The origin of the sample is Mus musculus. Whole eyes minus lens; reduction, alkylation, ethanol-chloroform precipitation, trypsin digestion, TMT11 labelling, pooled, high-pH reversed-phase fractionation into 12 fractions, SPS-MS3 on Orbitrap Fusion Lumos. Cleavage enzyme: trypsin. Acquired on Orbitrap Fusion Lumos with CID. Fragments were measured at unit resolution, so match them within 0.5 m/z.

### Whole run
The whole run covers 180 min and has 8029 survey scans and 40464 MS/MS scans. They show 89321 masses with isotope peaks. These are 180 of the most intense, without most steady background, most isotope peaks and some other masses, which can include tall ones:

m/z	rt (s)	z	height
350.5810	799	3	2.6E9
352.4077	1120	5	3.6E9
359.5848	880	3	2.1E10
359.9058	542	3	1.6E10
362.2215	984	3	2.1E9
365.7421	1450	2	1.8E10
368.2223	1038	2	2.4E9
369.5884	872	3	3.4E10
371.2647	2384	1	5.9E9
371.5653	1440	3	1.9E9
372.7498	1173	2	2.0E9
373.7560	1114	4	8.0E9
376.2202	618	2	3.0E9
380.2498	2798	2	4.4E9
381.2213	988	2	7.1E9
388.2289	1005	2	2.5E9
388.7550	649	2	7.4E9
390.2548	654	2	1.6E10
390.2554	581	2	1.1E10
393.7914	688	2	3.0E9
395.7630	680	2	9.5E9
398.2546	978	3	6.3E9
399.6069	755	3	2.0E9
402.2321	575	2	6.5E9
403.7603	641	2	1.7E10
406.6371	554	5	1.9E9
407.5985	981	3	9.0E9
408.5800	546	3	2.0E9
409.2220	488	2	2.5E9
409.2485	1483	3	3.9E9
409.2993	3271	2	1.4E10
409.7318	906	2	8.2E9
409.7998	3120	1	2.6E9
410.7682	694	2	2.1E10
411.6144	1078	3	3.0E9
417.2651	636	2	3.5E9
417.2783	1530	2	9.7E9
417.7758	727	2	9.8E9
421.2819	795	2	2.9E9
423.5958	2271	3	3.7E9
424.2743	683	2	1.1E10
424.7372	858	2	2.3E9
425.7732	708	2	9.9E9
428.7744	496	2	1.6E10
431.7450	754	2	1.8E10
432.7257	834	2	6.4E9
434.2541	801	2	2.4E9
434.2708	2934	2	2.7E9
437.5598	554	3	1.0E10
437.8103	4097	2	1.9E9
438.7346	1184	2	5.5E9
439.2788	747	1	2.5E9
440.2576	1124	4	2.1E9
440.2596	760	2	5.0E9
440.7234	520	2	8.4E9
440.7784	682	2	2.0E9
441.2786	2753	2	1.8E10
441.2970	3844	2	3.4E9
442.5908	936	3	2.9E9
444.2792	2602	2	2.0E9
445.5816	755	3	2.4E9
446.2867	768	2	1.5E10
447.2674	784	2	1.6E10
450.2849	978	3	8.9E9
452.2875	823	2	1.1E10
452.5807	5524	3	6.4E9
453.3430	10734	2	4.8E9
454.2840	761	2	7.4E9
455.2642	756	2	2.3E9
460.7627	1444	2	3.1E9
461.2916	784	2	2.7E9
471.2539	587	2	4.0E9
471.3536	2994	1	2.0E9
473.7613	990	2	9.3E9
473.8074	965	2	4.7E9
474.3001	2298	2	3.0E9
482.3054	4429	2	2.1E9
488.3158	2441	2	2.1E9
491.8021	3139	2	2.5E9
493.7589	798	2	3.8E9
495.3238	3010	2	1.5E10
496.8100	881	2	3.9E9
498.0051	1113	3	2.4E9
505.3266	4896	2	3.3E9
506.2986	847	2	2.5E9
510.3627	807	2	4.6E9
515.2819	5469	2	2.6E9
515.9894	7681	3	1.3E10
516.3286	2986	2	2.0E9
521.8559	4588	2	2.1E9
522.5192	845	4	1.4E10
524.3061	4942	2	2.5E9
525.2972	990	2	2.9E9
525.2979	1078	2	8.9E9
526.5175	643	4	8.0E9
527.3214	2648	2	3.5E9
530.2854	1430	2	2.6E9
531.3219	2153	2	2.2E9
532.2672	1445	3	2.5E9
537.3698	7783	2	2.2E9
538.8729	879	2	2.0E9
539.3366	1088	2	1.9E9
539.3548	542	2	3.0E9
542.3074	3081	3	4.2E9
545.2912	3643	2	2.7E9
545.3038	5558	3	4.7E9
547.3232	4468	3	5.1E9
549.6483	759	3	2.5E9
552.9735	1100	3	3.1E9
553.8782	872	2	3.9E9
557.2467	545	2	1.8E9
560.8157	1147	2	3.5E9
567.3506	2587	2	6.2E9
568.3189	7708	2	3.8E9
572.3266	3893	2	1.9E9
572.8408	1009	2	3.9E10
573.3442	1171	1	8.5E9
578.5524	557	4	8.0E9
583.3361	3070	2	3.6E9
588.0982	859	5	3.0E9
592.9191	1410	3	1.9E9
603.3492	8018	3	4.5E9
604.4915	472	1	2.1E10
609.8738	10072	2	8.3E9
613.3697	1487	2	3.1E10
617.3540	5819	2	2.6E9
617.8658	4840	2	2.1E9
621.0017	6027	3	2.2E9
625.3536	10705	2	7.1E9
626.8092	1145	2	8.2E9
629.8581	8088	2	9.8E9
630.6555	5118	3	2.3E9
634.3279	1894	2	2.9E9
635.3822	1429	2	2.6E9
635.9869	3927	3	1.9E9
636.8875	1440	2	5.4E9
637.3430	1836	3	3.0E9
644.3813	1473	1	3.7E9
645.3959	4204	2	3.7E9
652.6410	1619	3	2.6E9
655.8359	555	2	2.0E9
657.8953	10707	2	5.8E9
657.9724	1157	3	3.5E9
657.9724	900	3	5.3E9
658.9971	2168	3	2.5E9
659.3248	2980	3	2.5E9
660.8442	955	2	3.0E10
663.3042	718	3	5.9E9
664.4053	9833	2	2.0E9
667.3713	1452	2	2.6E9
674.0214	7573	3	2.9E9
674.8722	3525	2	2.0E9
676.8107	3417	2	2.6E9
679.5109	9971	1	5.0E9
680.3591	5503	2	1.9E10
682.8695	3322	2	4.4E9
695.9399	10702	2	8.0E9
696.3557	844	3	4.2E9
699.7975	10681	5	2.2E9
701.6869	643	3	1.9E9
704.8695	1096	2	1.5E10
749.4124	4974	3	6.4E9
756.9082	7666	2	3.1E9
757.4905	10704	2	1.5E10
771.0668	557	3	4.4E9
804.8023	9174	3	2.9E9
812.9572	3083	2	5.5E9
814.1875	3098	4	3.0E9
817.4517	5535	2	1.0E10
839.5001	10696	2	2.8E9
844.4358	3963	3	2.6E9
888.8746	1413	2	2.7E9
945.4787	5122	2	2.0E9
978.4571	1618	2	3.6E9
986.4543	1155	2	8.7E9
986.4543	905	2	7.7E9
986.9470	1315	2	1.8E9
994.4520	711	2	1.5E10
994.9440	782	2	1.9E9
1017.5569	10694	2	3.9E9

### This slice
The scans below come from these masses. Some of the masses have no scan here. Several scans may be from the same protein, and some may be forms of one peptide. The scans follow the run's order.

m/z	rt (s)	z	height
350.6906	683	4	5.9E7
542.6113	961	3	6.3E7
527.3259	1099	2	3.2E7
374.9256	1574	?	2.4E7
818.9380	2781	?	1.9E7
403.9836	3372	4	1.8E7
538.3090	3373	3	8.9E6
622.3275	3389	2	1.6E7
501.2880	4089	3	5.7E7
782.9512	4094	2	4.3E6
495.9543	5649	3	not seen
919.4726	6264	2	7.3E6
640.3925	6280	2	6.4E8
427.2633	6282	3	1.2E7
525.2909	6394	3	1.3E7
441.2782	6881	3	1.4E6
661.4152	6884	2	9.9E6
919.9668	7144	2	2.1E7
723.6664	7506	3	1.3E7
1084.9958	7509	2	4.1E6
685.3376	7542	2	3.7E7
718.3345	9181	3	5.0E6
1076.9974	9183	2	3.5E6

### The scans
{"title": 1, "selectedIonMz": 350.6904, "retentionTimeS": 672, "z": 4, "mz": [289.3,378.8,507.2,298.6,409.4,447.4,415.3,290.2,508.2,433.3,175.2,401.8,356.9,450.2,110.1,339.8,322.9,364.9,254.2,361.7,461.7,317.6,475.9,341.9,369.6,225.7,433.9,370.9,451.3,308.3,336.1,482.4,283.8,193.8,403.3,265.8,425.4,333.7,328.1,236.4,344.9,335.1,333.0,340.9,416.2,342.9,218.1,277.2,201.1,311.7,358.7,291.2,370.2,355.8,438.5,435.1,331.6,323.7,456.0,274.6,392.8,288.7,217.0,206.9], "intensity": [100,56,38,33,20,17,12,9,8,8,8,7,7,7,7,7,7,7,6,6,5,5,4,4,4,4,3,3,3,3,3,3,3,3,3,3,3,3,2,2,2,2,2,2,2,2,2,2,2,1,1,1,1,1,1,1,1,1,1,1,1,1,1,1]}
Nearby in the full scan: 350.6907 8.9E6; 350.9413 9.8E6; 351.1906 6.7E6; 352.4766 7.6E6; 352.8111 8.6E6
Fragment annotation: 110.1 -> Imm-H; 175.2 -> y1; 298.6 -> b6^3; 378.8 -> b5^2; 409.4 -> b9^3; 433.3 -> y3-NH3; 447.4 -> b6^2; 450.2 -> y3; 507.2 -> y4; 508.2 -> y4 M+1
Leading candidate: [TMT6plex]-RLVTGHGC[Carbamidomethyl]DR
Reliability: very high, 99%

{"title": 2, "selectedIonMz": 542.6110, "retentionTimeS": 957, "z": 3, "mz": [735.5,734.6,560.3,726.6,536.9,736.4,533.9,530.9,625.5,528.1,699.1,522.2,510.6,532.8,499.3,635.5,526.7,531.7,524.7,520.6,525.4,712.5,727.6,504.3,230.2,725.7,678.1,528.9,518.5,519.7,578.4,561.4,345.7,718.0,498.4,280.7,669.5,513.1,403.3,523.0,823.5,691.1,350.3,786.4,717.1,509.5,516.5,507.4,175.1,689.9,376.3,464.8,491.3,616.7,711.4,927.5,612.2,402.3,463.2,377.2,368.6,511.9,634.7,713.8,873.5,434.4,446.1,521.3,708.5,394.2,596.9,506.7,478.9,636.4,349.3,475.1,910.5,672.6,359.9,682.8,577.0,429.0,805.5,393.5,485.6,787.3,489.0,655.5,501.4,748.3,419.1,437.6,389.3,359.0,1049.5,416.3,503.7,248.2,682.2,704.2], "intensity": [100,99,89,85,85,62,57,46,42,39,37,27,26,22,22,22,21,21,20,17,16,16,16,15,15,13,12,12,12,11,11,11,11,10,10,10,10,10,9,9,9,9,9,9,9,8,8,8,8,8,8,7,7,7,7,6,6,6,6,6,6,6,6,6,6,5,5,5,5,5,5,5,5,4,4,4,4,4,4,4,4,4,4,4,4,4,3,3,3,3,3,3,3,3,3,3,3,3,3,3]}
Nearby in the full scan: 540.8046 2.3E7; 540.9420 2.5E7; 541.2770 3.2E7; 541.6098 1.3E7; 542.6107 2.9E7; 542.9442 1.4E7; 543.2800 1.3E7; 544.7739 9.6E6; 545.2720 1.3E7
Fragment annotation: 175.1 -> y1; 349.3 -> a1; 376.3 -> y3; 402.3 -> y7^2; 403.3 -> b7-H2O^2; 416.3 -> b2-H2O; 434.4 -> b2; 463.2 -> y4; 491.3 -> b3; 524.7 -> y10^2 or b9-H2O^2; 533.9 -> b9^2; 536.9 -> precursor-H2O^3; 560.3 -> y5; 561.4 -> y5 M+1; 578.4 -> b4; 596.9 -> y12^2; 625.5 -> y13^2; 635.5 -> b5; 636.4 -> b5 M+1; 669.5 -> b12^2; 726.6 -> b13^2; 823.5 -> b7; 910.5 -> b8
Leading candidate: [TMT6plex]-FGGSGTSSRPSSNR
Reliability: very high, 99%

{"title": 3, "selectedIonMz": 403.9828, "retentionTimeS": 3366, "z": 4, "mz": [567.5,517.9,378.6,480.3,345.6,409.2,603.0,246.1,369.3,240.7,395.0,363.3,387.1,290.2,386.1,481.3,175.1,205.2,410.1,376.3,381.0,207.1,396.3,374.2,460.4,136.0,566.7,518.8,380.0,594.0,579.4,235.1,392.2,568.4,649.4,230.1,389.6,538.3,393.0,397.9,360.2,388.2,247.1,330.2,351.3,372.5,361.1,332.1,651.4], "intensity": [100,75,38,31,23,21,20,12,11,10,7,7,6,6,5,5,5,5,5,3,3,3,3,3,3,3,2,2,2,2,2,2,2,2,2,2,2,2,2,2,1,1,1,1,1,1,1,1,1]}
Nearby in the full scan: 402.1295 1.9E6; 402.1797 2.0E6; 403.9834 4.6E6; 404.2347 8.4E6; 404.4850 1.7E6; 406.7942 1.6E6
Fragment annotation: 136.0 -> Imm-Y; 175.1 -> y1; 240.7 -> y4^2; 246.1 -> y2; 345.6 -> b7^3; 378.6 -> b8^3; 392.2 -> y3-NH3; 409.2 -> y3; 410.1 -> y3 M+1; 460.4 -> b6^2; 480.3 -> y4; 481.3 -> y4 M+1; 517.9 -> b7^2; 567.5 -> b8^2; 579.4 -> y5; 603.0 -> b9^2
Leading candidate: [TMT6plex]-SHRVPLDVAYAR
Reliability: very high, 99%

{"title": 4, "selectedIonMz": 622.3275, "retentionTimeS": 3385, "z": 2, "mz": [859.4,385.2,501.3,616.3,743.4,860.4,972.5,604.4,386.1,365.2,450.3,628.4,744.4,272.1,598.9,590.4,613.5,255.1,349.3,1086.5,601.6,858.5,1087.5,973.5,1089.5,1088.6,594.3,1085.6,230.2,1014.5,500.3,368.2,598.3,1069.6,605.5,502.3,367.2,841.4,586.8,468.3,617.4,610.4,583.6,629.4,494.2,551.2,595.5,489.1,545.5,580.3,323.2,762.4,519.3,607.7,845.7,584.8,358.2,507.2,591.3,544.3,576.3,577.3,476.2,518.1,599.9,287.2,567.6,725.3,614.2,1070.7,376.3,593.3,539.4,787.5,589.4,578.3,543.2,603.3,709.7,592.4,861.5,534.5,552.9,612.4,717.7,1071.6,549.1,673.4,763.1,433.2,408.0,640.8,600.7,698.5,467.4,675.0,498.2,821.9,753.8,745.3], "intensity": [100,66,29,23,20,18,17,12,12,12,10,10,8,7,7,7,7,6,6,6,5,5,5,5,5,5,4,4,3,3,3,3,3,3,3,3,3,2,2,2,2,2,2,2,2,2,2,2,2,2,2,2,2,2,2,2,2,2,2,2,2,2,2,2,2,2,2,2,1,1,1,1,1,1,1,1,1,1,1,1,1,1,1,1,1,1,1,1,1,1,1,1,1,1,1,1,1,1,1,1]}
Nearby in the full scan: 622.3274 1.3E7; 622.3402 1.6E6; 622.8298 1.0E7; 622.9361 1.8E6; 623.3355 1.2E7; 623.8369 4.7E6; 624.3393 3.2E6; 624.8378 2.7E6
Fragment annotation: 255.1 -> y2-NH3; 272.1 -> y2; 367.2 -> y3-H2O; 385.2 -> y3; 386.1 -> y3 M+1; 500.3 -> y4; 501.3 -> b3; 502.3 -> b3 M+1; 598.3 -> b4-H2O; 610.4 -> y6-H2O; 613.5 -> precursor-H2O^2; 616.3 -> b4; 617.4 -> b4 M+1; 628.4 -> y6; 629.4 -> y6 M+1; 743.4 -> y7; 858.5 -> y8; 859.4 -> b7; 860.4 -> b7 M+1; 972.5 -> b8; 973.5 -> b8 M+1; 1069.6 -> b9; 1070.7 -> b9 M+1
Leading candidate: [TMT6plex]-GVDDGADIPR
Reliability: very high, 99%

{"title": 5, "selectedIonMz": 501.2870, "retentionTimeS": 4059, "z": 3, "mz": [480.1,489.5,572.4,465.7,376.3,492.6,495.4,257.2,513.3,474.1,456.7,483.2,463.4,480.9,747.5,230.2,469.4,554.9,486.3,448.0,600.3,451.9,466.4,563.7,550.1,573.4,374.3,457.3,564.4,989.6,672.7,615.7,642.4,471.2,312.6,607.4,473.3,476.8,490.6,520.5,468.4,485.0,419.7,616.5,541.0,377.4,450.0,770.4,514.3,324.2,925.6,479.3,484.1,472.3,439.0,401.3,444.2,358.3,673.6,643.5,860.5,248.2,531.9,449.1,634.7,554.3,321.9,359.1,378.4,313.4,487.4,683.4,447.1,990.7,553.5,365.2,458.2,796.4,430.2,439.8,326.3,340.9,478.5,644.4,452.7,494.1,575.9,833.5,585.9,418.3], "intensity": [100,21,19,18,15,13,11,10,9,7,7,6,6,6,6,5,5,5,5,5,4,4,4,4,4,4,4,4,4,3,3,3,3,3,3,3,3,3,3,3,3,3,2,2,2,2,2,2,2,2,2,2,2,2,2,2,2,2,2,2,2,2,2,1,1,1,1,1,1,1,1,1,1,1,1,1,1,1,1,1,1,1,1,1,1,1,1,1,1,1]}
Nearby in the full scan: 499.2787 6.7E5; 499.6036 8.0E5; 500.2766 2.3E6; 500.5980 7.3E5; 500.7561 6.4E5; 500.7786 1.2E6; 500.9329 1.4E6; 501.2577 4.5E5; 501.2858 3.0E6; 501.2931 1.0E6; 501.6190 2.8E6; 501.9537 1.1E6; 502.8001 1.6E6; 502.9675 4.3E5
Fragment annotation: 257.2 -> y2^2; 374.3 -> b4^2; 376.3 -> y1; 377.4 -> y1 M+1; 451.9 -> y5^2; 471.2 -> b2; 513.3 -> y2; 514.3 -> y2 M+1; 572.4 -> a3; 600.3 -> b3; 642.4 -> y3; 643.5 -> y3 M+1; 747.5 -> b4; 989.6 -> b6; 990.7 -> b6 M+1
Leading candidate: [TMT6plex]-QIEM[Oxidation]LEHK[TMT6plex]
Reliability: very high, 99%

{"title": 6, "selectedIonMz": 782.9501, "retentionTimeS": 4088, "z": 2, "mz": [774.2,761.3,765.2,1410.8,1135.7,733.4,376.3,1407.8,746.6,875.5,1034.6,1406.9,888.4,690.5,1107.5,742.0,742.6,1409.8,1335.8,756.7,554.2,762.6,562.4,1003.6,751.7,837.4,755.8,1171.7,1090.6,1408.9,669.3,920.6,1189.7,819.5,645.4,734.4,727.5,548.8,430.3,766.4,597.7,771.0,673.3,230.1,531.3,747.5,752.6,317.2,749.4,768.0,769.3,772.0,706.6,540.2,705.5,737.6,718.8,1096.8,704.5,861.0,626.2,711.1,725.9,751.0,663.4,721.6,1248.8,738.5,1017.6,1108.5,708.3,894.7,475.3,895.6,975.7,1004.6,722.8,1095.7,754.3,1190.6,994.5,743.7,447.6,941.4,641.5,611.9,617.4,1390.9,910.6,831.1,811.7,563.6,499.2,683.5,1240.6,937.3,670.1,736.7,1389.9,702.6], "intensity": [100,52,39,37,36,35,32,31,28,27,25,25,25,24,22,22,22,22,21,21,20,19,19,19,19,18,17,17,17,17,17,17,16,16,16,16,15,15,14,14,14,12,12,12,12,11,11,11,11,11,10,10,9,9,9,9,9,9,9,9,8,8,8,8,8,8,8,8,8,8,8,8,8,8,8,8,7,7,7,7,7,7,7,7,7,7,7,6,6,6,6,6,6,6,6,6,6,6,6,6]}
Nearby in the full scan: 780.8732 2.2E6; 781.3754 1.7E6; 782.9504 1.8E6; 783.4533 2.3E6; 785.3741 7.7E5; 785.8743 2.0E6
Fragment annotation: 317.2 -> b1; 376.3 -> y1; 430.3 -> b2; 475.3 -> y2; 531.3 -> b3; 562.4 -> y3; 617.4 -> a4; 645.4 -> b4; 690.5 -> y4; 746.6 -> b5; 747.5 -> b5 M+1; 774.2 -> precursor-H2O^2; 819.5 -> y5; 875.5 -> b6; 920.6 -> y6; 1003.6 -> b7; 1004.6 -> b7 M+1; 1017.6 -> y7-NH3; 1034.6 -> y7; 1090.6 -> b8; 1135.7 -> y8; 1171.7 -> b9-H2O; 1189.7 -> b9; 1190.6 -> b9 M+1; 1248.8 -> y9
Leading candidate: [TMT6plex]-SLTNTEQSVK[TMT6plex]
Reliability: very high, 99%

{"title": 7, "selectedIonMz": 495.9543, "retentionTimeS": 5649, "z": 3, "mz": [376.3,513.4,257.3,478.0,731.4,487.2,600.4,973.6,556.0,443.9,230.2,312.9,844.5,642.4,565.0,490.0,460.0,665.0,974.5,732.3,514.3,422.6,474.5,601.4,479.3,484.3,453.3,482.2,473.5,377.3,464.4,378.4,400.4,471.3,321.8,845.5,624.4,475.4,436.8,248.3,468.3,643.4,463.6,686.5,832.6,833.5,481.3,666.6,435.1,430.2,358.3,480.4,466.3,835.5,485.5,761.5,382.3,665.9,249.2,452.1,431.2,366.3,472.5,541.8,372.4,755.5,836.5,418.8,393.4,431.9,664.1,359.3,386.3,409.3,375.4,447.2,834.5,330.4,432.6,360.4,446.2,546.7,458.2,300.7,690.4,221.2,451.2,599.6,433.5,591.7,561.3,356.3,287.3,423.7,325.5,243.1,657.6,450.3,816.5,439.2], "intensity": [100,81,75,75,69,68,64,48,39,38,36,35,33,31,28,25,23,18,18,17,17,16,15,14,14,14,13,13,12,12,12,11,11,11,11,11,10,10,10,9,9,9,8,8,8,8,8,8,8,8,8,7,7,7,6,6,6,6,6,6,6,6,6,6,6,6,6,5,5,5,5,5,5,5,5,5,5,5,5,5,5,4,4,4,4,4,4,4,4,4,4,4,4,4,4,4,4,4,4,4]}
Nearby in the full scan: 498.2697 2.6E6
Against scan 5, this peptide measures about 16.00 Da lighter. The peaks in common include that scan's b2, b3, y1, y2, y2^2 and y3. Shifted by that mass, divided by the ion's charge: that scan's b4 to 731.4, b6 to 973.6, y5^2 to 443.9.
Fragment annotation: 257.3 -> y2^2; 321.8 -> y3^2; 376.3 -> y1; 377.3 -> y1 M+1; 422.6 -> b5^2; 443.9 -> y5^2; 453.3 -> b2-H2O; 471.3 -> b2; 487.2 -> b6^2; 490.0 -> precursor-H2O^3; 513.4 -> y2; 514.3 -> y2 M+1; 556.0 -> b7^2; 565.0 -> y7^2; 600.4 -> b3; 601.4 -> b3 M+1; 624.4 -> y3-H2O; 642.4 -> y3; 643.4 -> y3 M+1; 731.4 -> b4; 732.3 -> b4 M+1; 755.5 -> y4; 844.5 -> b5; 845.5 -> b5 M+1; 973.6 -> b6; 974.5 -> b6 M+1
Leading candidate: [TMT6plex]-QIEMLEHK[TMT6plex]
Reliability: very high, 99%

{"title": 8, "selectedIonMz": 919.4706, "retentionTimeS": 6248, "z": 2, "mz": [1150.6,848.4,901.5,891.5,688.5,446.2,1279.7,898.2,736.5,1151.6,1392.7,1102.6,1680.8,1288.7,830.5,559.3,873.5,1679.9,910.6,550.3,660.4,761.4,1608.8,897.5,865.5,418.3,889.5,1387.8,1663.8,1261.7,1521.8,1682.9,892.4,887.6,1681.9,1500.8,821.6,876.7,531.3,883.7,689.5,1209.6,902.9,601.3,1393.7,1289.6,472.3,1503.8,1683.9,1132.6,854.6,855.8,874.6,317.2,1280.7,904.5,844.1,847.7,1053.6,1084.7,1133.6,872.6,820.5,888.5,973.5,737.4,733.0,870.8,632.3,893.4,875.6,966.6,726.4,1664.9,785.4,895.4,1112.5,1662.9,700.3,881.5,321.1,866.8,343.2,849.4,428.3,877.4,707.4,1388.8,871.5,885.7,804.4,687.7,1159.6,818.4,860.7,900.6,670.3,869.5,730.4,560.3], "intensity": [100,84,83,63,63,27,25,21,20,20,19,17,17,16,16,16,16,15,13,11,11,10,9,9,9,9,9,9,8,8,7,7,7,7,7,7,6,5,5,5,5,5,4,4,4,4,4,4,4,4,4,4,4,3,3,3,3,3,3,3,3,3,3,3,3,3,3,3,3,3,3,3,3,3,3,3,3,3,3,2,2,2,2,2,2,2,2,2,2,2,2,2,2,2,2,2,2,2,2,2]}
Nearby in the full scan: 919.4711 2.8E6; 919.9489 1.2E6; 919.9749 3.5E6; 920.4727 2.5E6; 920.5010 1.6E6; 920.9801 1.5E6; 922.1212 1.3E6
Fragment annotation: 317.2 -> b1; 321.1 -> y2-NH3; 418.3 -> a2; 428.3 -> b2-H2O; 446.2 -> b2; 531.3 -> a3; 550.3 -> y4; 559.3 -> b3; 560.3 -> b3 M+1; 660.4 -> a4; 670.3 -> b4-H2O; 688.5 -> b4; 689.5 -> b4 M+1; 736.5 -> y6; 737.4 -> y6 M+1; 761.4 -> y13^2; 785.4 -> b5; 848.4 -> y7-NH3; 849.4 -> y7-NH3 M+1; 854.6 -> b6-H2O; 865.5 -> y7; 872.6 -> b6; 910.6 -> precursor-H2O^2; 966.6 -> y8; 973.5 -> b7; 1053.6 -> y9; 1084.7 -> b8-H2O; 1102.6 -> b8; 1132.6 -> y10-H2O; 1150.6 -> y10; 1151.6 -> y10 M+1; 1159.6 -> b9; 1261.7 -> y11-H2O; 1279.7 -> y11; 1280.7 -> y11 M+1; 1288.7 -> b10; 1289.6 -> b10 M+1; 1387.8 -> b11; 1388.8 -> b11 M+1; 1392.7 -> y12; 1393.7 -> y12 M+1; 1500.8 -> b12; 1503.8 -> y13-H2O; 1521.8 -> y13; 1663.8 -> b13; 1664.9 -> b13 M+1
Leading candidate: [TMT6plex]-SEIEPSTEGEVIYR
Reliability: very high, 99%

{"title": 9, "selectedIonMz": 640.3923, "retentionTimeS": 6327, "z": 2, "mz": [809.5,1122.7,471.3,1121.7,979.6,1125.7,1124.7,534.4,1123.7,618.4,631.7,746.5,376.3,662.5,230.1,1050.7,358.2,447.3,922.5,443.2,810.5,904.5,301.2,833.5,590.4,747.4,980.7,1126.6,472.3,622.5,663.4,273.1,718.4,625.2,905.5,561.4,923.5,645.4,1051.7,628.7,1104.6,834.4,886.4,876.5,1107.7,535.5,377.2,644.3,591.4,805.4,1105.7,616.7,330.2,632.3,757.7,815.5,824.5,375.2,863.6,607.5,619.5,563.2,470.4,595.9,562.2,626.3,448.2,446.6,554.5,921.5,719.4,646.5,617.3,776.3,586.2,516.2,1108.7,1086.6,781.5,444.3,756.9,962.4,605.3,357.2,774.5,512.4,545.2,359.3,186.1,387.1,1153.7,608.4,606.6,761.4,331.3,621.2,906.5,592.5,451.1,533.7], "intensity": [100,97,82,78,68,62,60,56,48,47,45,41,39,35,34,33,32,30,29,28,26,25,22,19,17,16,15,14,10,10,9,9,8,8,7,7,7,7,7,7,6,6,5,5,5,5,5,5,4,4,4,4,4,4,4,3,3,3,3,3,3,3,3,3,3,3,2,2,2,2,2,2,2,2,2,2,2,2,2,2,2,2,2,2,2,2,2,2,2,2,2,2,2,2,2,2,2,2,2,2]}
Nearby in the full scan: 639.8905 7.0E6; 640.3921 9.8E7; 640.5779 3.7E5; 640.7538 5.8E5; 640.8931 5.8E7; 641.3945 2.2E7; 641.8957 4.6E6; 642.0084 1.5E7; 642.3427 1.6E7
Fragment annotation: 273.1 -> a1; 301.2 -> b1; 330.2 -> a2; 358.2 -> b2; 376.3 -> y1; 377.2 -> y1 M+1; 443.2 -> a3; 447.3 -> y2; 448.2 -> y2 M+1; 471.3 -> b3; 472.3 -> b3 M+1; 534.4 -> y3; 535.5 -> y3 M+1; 590.4 -> a4; 618.4 -> b4; 619.5 -> b4 M+1; 631.7 -> precursor-H2O^2; 644.3 -> y4-H2O; 645.4 -> y4-NH3; 646.5 -> y4-NH3 M+1; 662.5 -> y4; 663.4 -> y4 M+1; 718.4 -> a5; 746.5 -> b5; 747.4 -> b5 M+1; 805.4 -> a6; 809.5 -> y5; 810.5 -> y5 M+1; 815.5 -> b6-H2O; 833.5 -> b6; 834.4 -> b6 M+1; 876.5 -> a7; 886.4 -> b7-H2O; 904.5 -> b7; 922.5 -> y6; 923.5 -> y6 M+1; 979.6 -> y7; 980.7 -> y7 M+1
Leading candidate: [TMT6plex]-AGIFQSAK[TMT6plex]
Reliability: very high, 99%

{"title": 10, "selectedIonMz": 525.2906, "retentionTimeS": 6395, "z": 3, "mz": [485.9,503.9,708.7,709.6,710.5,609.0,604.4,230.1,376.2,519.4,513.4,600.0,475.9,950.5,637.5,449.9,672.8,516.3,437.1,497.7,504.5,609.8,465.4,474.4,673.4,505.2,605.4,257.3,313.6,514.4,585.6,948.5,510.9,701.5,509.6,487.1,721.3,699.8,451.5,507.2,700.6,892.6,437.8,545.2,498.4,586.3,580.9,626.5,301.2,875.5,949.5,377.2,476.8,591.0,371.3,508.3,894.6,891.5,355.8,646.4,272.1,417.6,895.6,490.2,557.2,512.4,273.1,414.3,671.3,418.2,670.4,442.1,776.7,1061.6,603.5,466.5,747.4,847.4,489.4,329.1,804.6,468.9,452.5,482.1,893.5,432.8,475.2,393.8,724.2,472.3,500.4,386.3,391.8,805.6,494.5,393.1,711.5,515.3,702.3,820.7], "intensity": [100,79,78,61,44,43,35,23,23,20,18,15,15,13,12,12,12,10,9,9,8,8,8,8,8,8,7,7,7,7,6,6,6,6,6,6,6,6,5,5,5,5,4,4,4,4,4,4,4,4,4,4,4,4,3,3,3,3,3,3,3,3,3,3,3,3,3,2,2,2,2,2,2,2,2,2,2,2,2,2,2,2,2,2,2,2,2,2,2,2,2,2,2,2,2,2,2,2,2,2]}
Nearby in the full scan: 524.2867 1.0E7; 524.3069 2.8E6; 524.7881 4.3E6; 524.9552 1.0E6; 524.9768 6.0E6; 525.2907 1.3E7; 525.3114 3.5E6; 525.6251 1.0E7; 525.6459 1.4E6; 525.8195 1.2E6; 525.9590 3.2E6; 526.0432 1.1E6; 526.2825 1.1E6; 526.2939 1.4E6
Fragment annotation: 376.2 -> y1; 513.4 -> y2; 519.4 -> precursor-H2O^3; 600.0 -> b8^2; 626.5 -> y3; 847.4 -> b5; 948.5 -> b6; 949.5 -> b6 M+1; 1061.6 -> b7
Leading candidate: [TMT6plex]-FHAM[Oxidation]DTLHK[TMT6plex]
Reliability: high, 95%

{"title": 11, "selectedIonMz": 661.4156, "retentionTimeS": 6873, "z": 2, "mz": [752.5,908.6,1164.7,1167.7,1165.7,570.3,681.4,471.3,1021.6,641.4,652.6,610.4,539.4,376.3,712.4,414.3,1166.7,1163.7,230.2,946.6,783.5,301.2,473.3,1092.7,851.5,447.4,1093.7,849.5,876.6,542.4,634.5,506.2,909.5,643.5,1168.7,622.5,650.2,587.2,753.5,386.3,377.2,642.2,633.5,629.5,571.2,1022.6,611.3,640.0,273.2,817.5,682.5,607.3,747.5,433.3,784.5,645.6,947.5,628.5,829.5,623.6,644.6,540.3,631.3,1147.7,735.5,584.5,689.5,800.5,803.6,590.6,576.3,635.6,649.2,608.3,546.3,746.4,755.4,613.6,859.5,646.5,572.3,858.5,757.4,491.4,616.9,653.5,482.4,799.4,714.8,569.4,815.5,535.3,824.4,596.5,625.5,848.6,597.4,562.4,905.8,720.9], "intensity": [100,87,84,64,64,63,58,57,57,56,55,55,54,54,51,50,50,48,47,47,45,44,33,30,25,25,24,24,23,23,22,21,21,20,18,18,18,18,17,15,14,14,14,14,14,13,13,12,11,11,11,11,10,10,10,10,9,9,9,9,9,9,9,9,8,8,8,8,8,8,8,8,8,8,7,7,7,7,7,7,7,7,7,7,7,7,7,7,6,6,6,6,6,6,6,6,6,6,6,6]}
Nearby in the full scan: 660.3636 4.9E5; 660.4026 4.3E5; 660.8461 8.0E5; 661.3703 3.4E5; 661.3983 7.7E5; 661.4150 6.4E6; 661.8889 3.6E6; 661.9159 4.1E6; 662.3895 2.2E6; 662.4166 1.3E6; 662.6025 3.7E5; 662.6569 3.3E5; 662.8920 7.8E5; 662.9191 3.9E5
Fragment annotation: 273.2 -> a1; 301.2 -> b1; 376.3 -> y1; 377.2 -> y1 M+1; 386.3 -> a2; 414.3 -> b2; 471.3 -> b3; 539.4 -> y2; 540.3 -> y2 M+1; 542.4 -> a4; 570.3 -> b4; 571.2 -> b4 M+1; 610.4 -> y3; 611.3 -> y3 M+1; 641.4 -> b5; 652.6 -> precursor-H2O^2; 681.4 -> y4; 682.5 -> y4 M+1; 712.4 -> b6; 752.5 -> y5; 753.5 -> y5 M+1; 783.5 -> b7; 784.5 -> b7 M+1; 851.5 -> y6; 908.6 -> y7; 909.5 -> y7 M+1; 946.6 -> b8; 947.5 -> b8 M+1; 1021.6 -> y8; 1022.6 -> y8 M+1
Leading candidate: [TMT6plex]-ALGVAAAYK[TMT6plex]
Reliability: very high, 99%

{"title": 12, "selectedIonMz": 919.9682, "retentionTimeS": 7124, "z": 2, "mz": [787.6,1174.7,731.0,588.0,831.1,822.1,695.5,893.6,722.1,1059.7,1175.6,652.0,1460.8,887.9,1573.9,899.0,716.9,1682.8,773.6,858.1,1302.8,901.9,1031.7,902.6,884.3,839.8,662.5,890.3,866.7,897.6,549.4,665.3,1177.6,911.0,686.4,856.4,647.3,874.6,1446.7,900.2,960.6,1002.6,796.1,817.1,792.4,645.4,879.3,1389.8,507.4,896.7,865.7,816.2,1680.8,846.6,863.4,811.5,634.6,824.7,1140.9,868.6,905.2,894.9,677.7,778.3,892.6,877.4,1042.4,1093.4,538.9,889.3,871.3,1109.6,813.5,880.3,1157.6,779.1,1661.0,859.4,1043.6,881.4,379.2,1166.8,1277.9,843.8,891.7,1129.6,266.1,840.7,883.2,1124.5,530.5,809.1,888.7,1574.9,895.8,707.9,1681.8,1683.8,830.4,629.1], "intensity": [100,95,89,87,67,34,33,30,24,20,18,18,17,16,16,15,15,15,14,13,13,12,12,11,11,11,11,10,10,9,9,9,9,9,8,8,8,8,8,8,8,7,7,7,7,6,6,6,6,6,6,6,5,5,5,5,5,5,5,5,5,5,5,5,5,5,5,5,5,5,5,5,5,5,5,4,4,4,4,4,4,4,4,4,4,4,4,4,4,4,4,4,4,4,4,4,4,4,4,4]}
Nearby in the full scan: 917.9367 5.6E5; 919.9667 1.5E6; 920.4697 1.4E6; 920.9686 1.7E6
Fragment annotation: 266.1 -> y2; 379.2 -> y3; 549.4 -> b2; 588.0 -> b8^2; 634.6 -> a3; 645.4 -> b3-NH3; 647.3 -> y6-H2O; 652.0 -> b9^2; 662.5 -> b3; 665.3 -> y6; 695.5 -> b10^2; 731.0 -> b11^2; 787.6 -> b12^2; 822.1 -> b13-H2O^2; 831.1 -> b13^2; 846.6 -> b5; 911.0 -> precursor-H2O^2; 960.6 -> b6; 1031.7 -> a7; 1059.7 -> b7; 1157.6 -> b8-NH3; 1174.7 -> b8; 1175.6 -> b8 M+1; 1177.6 -> y11; 1302.8 -> b9; 1389.8 -> b10; 1446.7 -> y13; 1460.8 -> b11; 1573.9 -> b12; 1574.9 -> b12 M+1; 1661.0 -> b13
Leading candidate: [TMT6plex]-YRLPSNVDQSALSC[Carbamidomethyl]
Reliability: very high, 99%

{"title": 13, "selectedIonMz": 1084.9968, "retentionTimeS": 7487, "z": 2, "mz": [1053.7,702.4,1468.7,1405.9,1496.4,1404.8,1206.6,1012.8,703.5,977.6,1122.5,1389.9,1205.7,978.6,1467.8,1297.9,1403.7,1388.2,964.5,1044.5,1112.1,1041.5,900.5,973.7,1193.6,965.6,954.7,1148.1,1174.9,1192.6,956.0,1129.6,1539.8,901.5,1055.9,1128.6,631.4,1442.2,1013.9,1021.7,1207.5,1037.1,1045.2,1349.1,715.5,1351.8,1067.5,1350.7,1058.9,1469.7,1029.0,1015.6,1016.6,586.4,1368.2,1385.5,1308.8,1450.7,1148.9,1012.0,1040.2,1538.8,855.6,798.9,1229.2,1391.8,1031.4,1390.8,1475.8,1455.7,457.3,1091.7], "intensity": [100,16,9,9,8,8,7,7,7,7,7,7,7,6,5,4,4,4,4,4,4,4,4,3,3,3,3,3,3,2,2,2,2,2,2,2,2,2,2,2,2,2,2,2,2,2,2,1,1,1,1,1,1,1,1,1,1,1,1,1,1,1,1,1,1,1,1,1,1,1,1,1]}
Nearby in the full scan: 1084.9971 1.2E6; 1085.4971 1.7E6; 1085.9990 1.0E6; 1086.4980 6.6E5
Fragment annotation: 631.4 -> y5; 702.4 -> y6; 703.5 -> y6 M+1; 964.5 -> y8; 965.6 -> y8 M+1; 977.6 -> b6; 1192.6 -> y10; 1205.7 -> b8; 1467.8 -> b10; 1538.8 -> b11
Leading candidate: [TMT6plex]-VQEEFDIDM[Oxidation]DAPETER
Reliability: high, 90%

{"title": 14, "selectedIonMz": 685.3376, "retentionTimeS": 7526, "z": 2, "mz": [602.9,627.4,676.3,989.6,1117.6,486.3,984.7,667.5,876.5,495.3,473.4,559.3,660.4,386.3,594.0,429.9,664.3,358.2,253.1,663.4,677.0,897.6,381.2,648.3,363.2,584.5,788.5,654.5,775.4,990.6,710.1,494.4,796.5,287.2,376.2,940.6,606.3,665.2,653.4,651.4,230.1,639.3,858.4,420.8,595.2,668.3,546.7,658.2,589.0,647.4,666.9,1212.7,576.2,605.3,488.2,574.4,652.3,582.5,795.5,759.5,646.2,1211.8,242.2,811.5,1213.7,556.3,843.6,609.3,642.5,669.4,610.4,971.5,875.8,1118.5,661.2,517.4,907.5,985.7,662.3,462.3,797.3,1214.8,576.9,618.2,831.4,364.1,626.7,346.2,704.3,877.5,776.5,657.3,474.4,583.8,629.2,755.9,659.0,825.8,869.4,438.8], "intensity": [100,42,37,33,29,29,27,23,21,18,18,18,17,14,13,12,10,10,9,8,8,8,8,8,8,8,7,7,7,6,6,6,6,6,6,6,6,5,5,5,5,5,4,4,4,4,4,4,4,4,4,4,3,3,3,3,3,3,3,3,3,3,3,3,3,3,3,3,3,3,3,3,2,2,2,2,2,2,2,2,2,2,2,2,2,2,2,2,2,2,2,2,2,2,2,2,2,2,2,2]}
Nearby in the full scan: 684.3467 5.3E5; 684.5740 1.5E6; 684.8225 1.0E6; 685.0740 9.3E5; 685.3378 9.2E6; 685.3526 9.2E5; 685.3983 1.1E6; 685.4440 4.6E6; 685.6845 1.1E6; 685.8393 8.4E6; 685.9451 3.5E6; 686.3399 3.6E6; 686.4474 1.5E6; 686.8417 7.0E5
Fragment annotation: 253.1 -> y2; 363.2 -> y3-H2O; 381.2 -> y3; 488.2 -> b2; 494.4 -> y4; 559.3 -> b3; 595.2 -> y5; 660.4 -> a4; 664.3 -> y6-H2O; 665.2 -> y6-H2O M+1; 676.3 -> precursor-H2O^2; 775.4 -> b5; 776.5 -> b5 M+1; 858.4 -> b6-H2O; 876.5 -> b6; 877.5 -> b6 M+1; 971.5 -> b7-H2O; 989.6 -> b7; 990.6 -> b7 M+1; 1117.6 -> b8; 1118.5 -> b8 M+1
Leading candidate: [TMT6plex]-EEAESTLQSF
Reliability: very high, 99%

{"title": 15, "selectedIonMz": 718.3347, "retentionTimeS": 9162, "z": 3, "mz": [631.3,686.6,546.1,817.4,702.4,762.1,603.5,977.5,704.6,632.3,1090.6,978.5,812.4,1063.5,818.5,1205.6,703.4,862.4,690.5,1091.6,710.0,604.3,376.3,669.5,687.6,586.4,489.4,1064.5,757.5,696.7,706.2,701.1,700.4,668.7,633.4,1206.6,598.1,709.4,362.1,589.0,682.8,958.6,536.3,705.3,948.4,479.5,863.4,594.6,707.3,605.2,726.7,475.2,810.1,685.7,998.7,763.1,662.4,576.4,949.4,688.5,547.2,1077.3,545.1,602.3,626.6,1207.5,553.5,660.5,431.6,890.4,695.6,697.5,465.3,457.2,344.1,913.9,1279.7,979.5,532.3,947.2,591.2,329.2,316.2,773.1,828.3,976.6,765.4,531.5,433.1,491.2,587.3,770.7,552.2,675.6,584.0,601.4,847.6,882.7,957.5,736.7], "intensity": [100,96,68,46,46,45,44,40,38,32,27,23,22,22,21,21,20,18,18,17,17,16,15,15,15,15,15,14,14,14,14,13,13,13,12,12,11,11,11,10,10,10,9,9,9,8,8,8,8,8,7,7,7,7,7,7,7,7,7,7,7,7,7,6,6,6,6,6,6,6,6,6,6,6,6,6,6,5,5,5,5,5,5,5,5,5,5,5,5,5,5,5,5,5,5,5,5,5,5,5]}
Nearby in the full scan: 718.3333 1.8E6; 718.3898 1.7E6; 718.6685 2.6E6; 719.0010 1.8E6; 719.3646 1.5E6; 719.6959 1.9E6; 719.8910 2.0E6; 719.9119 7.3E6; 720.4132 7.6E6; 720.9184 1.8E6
Against scan 13, this peptide measures about 16.00 Da lighter. The peaks in common include that scan's b6, b8, y5 and y6. Moved by the same mass: scan 13's y8 to 948.4.
Fragment annotation: 316.2 -> y5^2; 329.2 -> b1; 489.4 -> b6^2; 532.3 -> y9^2; 586.4 -> b3; 587.3 -> b3 M+1; 589.0 -> y10^2; 594.6 -> b8-H2O^2; 603.5 -> b8^2; 631.3 -> y5; 632.3 -> y5 M+1; 668.7 -> b9^2; 697.5 -> b4-H2O; 702.4 -> y6; 703.4 -> y6 M+1; 762.1 -> b11^2; 817.4 -> y7; 818.5 -> y7 M+1; 862.4 -> b5; 863.4 -> b5 M+1; 948.4 -> y8; 977.5 -> b6; 978.5 -> b6 M+1; 1063.5 -> y9; 1064.5 -> y9 M+1; 1090.6 -> b7; 1091.6 -> b7 M+1; 1205.6 -> b8; 1206.6 -> b8 M+1
Leading candidate: [TMT6plex]-VQEEFDIDMDAPETER
Reliability: very high, 99%

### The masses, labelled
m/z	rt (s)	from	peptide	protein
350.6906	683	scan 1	[TMT6plex]-RLVTGHGC[Carbamidomethyl]DR	Lamb2
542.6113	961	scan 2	[TMT6plex]-FGGSGTSSRPSSNR	Vim
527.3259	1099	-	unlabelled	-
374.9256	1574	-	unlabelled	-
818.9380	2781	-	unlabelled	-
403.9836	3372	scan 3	[TMT6plex]-SHRVPLDVAYAR	Plec
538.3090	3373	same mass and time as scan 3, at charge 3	[TMT6plex]-SHRVPLDVAYAR	Plec
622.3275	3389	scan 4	[TMT6plex]-GVDDGADIPR	Iqsec3
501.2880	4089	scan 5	[TMT6plex]-QIEM[Oxidation]LEHK[TMT6plex]	Iqsec3
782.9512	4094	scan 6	[TMT6plex]-SLTNTEQSVK[TMT6plex]	Nid2
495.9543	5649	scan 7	[TMT6plex]-QIEMLEHK[TMT6plex]	Iqsec3
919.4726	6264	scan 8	[TMT6plex]-SEIEPSTEGEVIYR	Lamb2
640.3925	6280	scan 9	[TMT6plex]-AGIFQSAK[TMT6plex]	Cox6c
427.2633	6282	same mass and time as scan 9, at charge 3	[TMT6plex]-AGIFQSAK[TMT6plex]	Cox6c
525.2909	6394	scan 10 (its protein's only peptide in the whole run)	[TMT6plex]-FHAM[Oxidation]DTLHK[TMT6plex]	Mta1 (rests on one peptide)
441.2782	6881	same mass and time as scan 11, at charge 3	[TMT6plex]-ALGVAAAYK[TMT6plex]	Cox6c
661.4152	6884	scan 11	[TMT6plex]-ALGVAAAYK[TMT6plex]	Cox6c
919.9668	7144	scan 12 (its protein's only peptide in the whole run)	[TMT6plex]-YRLPSNVDQSALSC[Carbamidomethyl]	Cryaa (rests on one peptide)
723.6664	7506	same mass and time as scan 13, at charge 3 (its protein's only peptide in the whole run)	[TMT6plex]-VQEEFDIDM[Oxidation]DAPETER	Pcp4 (rests on one peptide)
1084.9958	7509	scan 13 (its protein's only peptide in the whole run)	[TMT6plex]-VQEEFDIDM[Oxidation]DAPETER	Pcp4 (rests on one peptide)
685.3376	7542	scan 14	[TMT6plex]-EEAESTLQSF	Vim
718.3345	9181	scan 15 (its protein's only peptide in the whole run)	[TMT6plex]-VQEEFDIDMDAPETER	Pcp4 (rests on one peptide)
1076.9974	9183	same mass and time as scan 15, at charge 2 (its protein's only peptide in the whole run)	[TMT6plex]-VQEEFDIDMDAPETER	Pcp4 (rests on one peptide)

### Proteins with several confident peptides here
- Scans 1 and 8: 2 peptides of Laminin subunit beta-2 (Lamb2, Q61292). These scans cover residues 210-223 and 498-507 of its 1799 residues.
- Scans 2 and 14: 2 peptides of Vimentin (Vim, P20152). These scans cover residues 15-28 and 197-206 of its 466 residues.
- Scans 4, 5 and 7: 2 peptides of IQ motif and SEC7 domain-containing protein 3 (Iqsec3, Q3TES0). These scans cover residues 298-305 and 819-828 of its 1195 residues.
- Scans 9 and 11: 2 peptides of Cytochrome c oxidase subunit 6C (Cox6c, Q9CPQ1). These scans cover residues 31-39 and 69-76 of its 76 residues.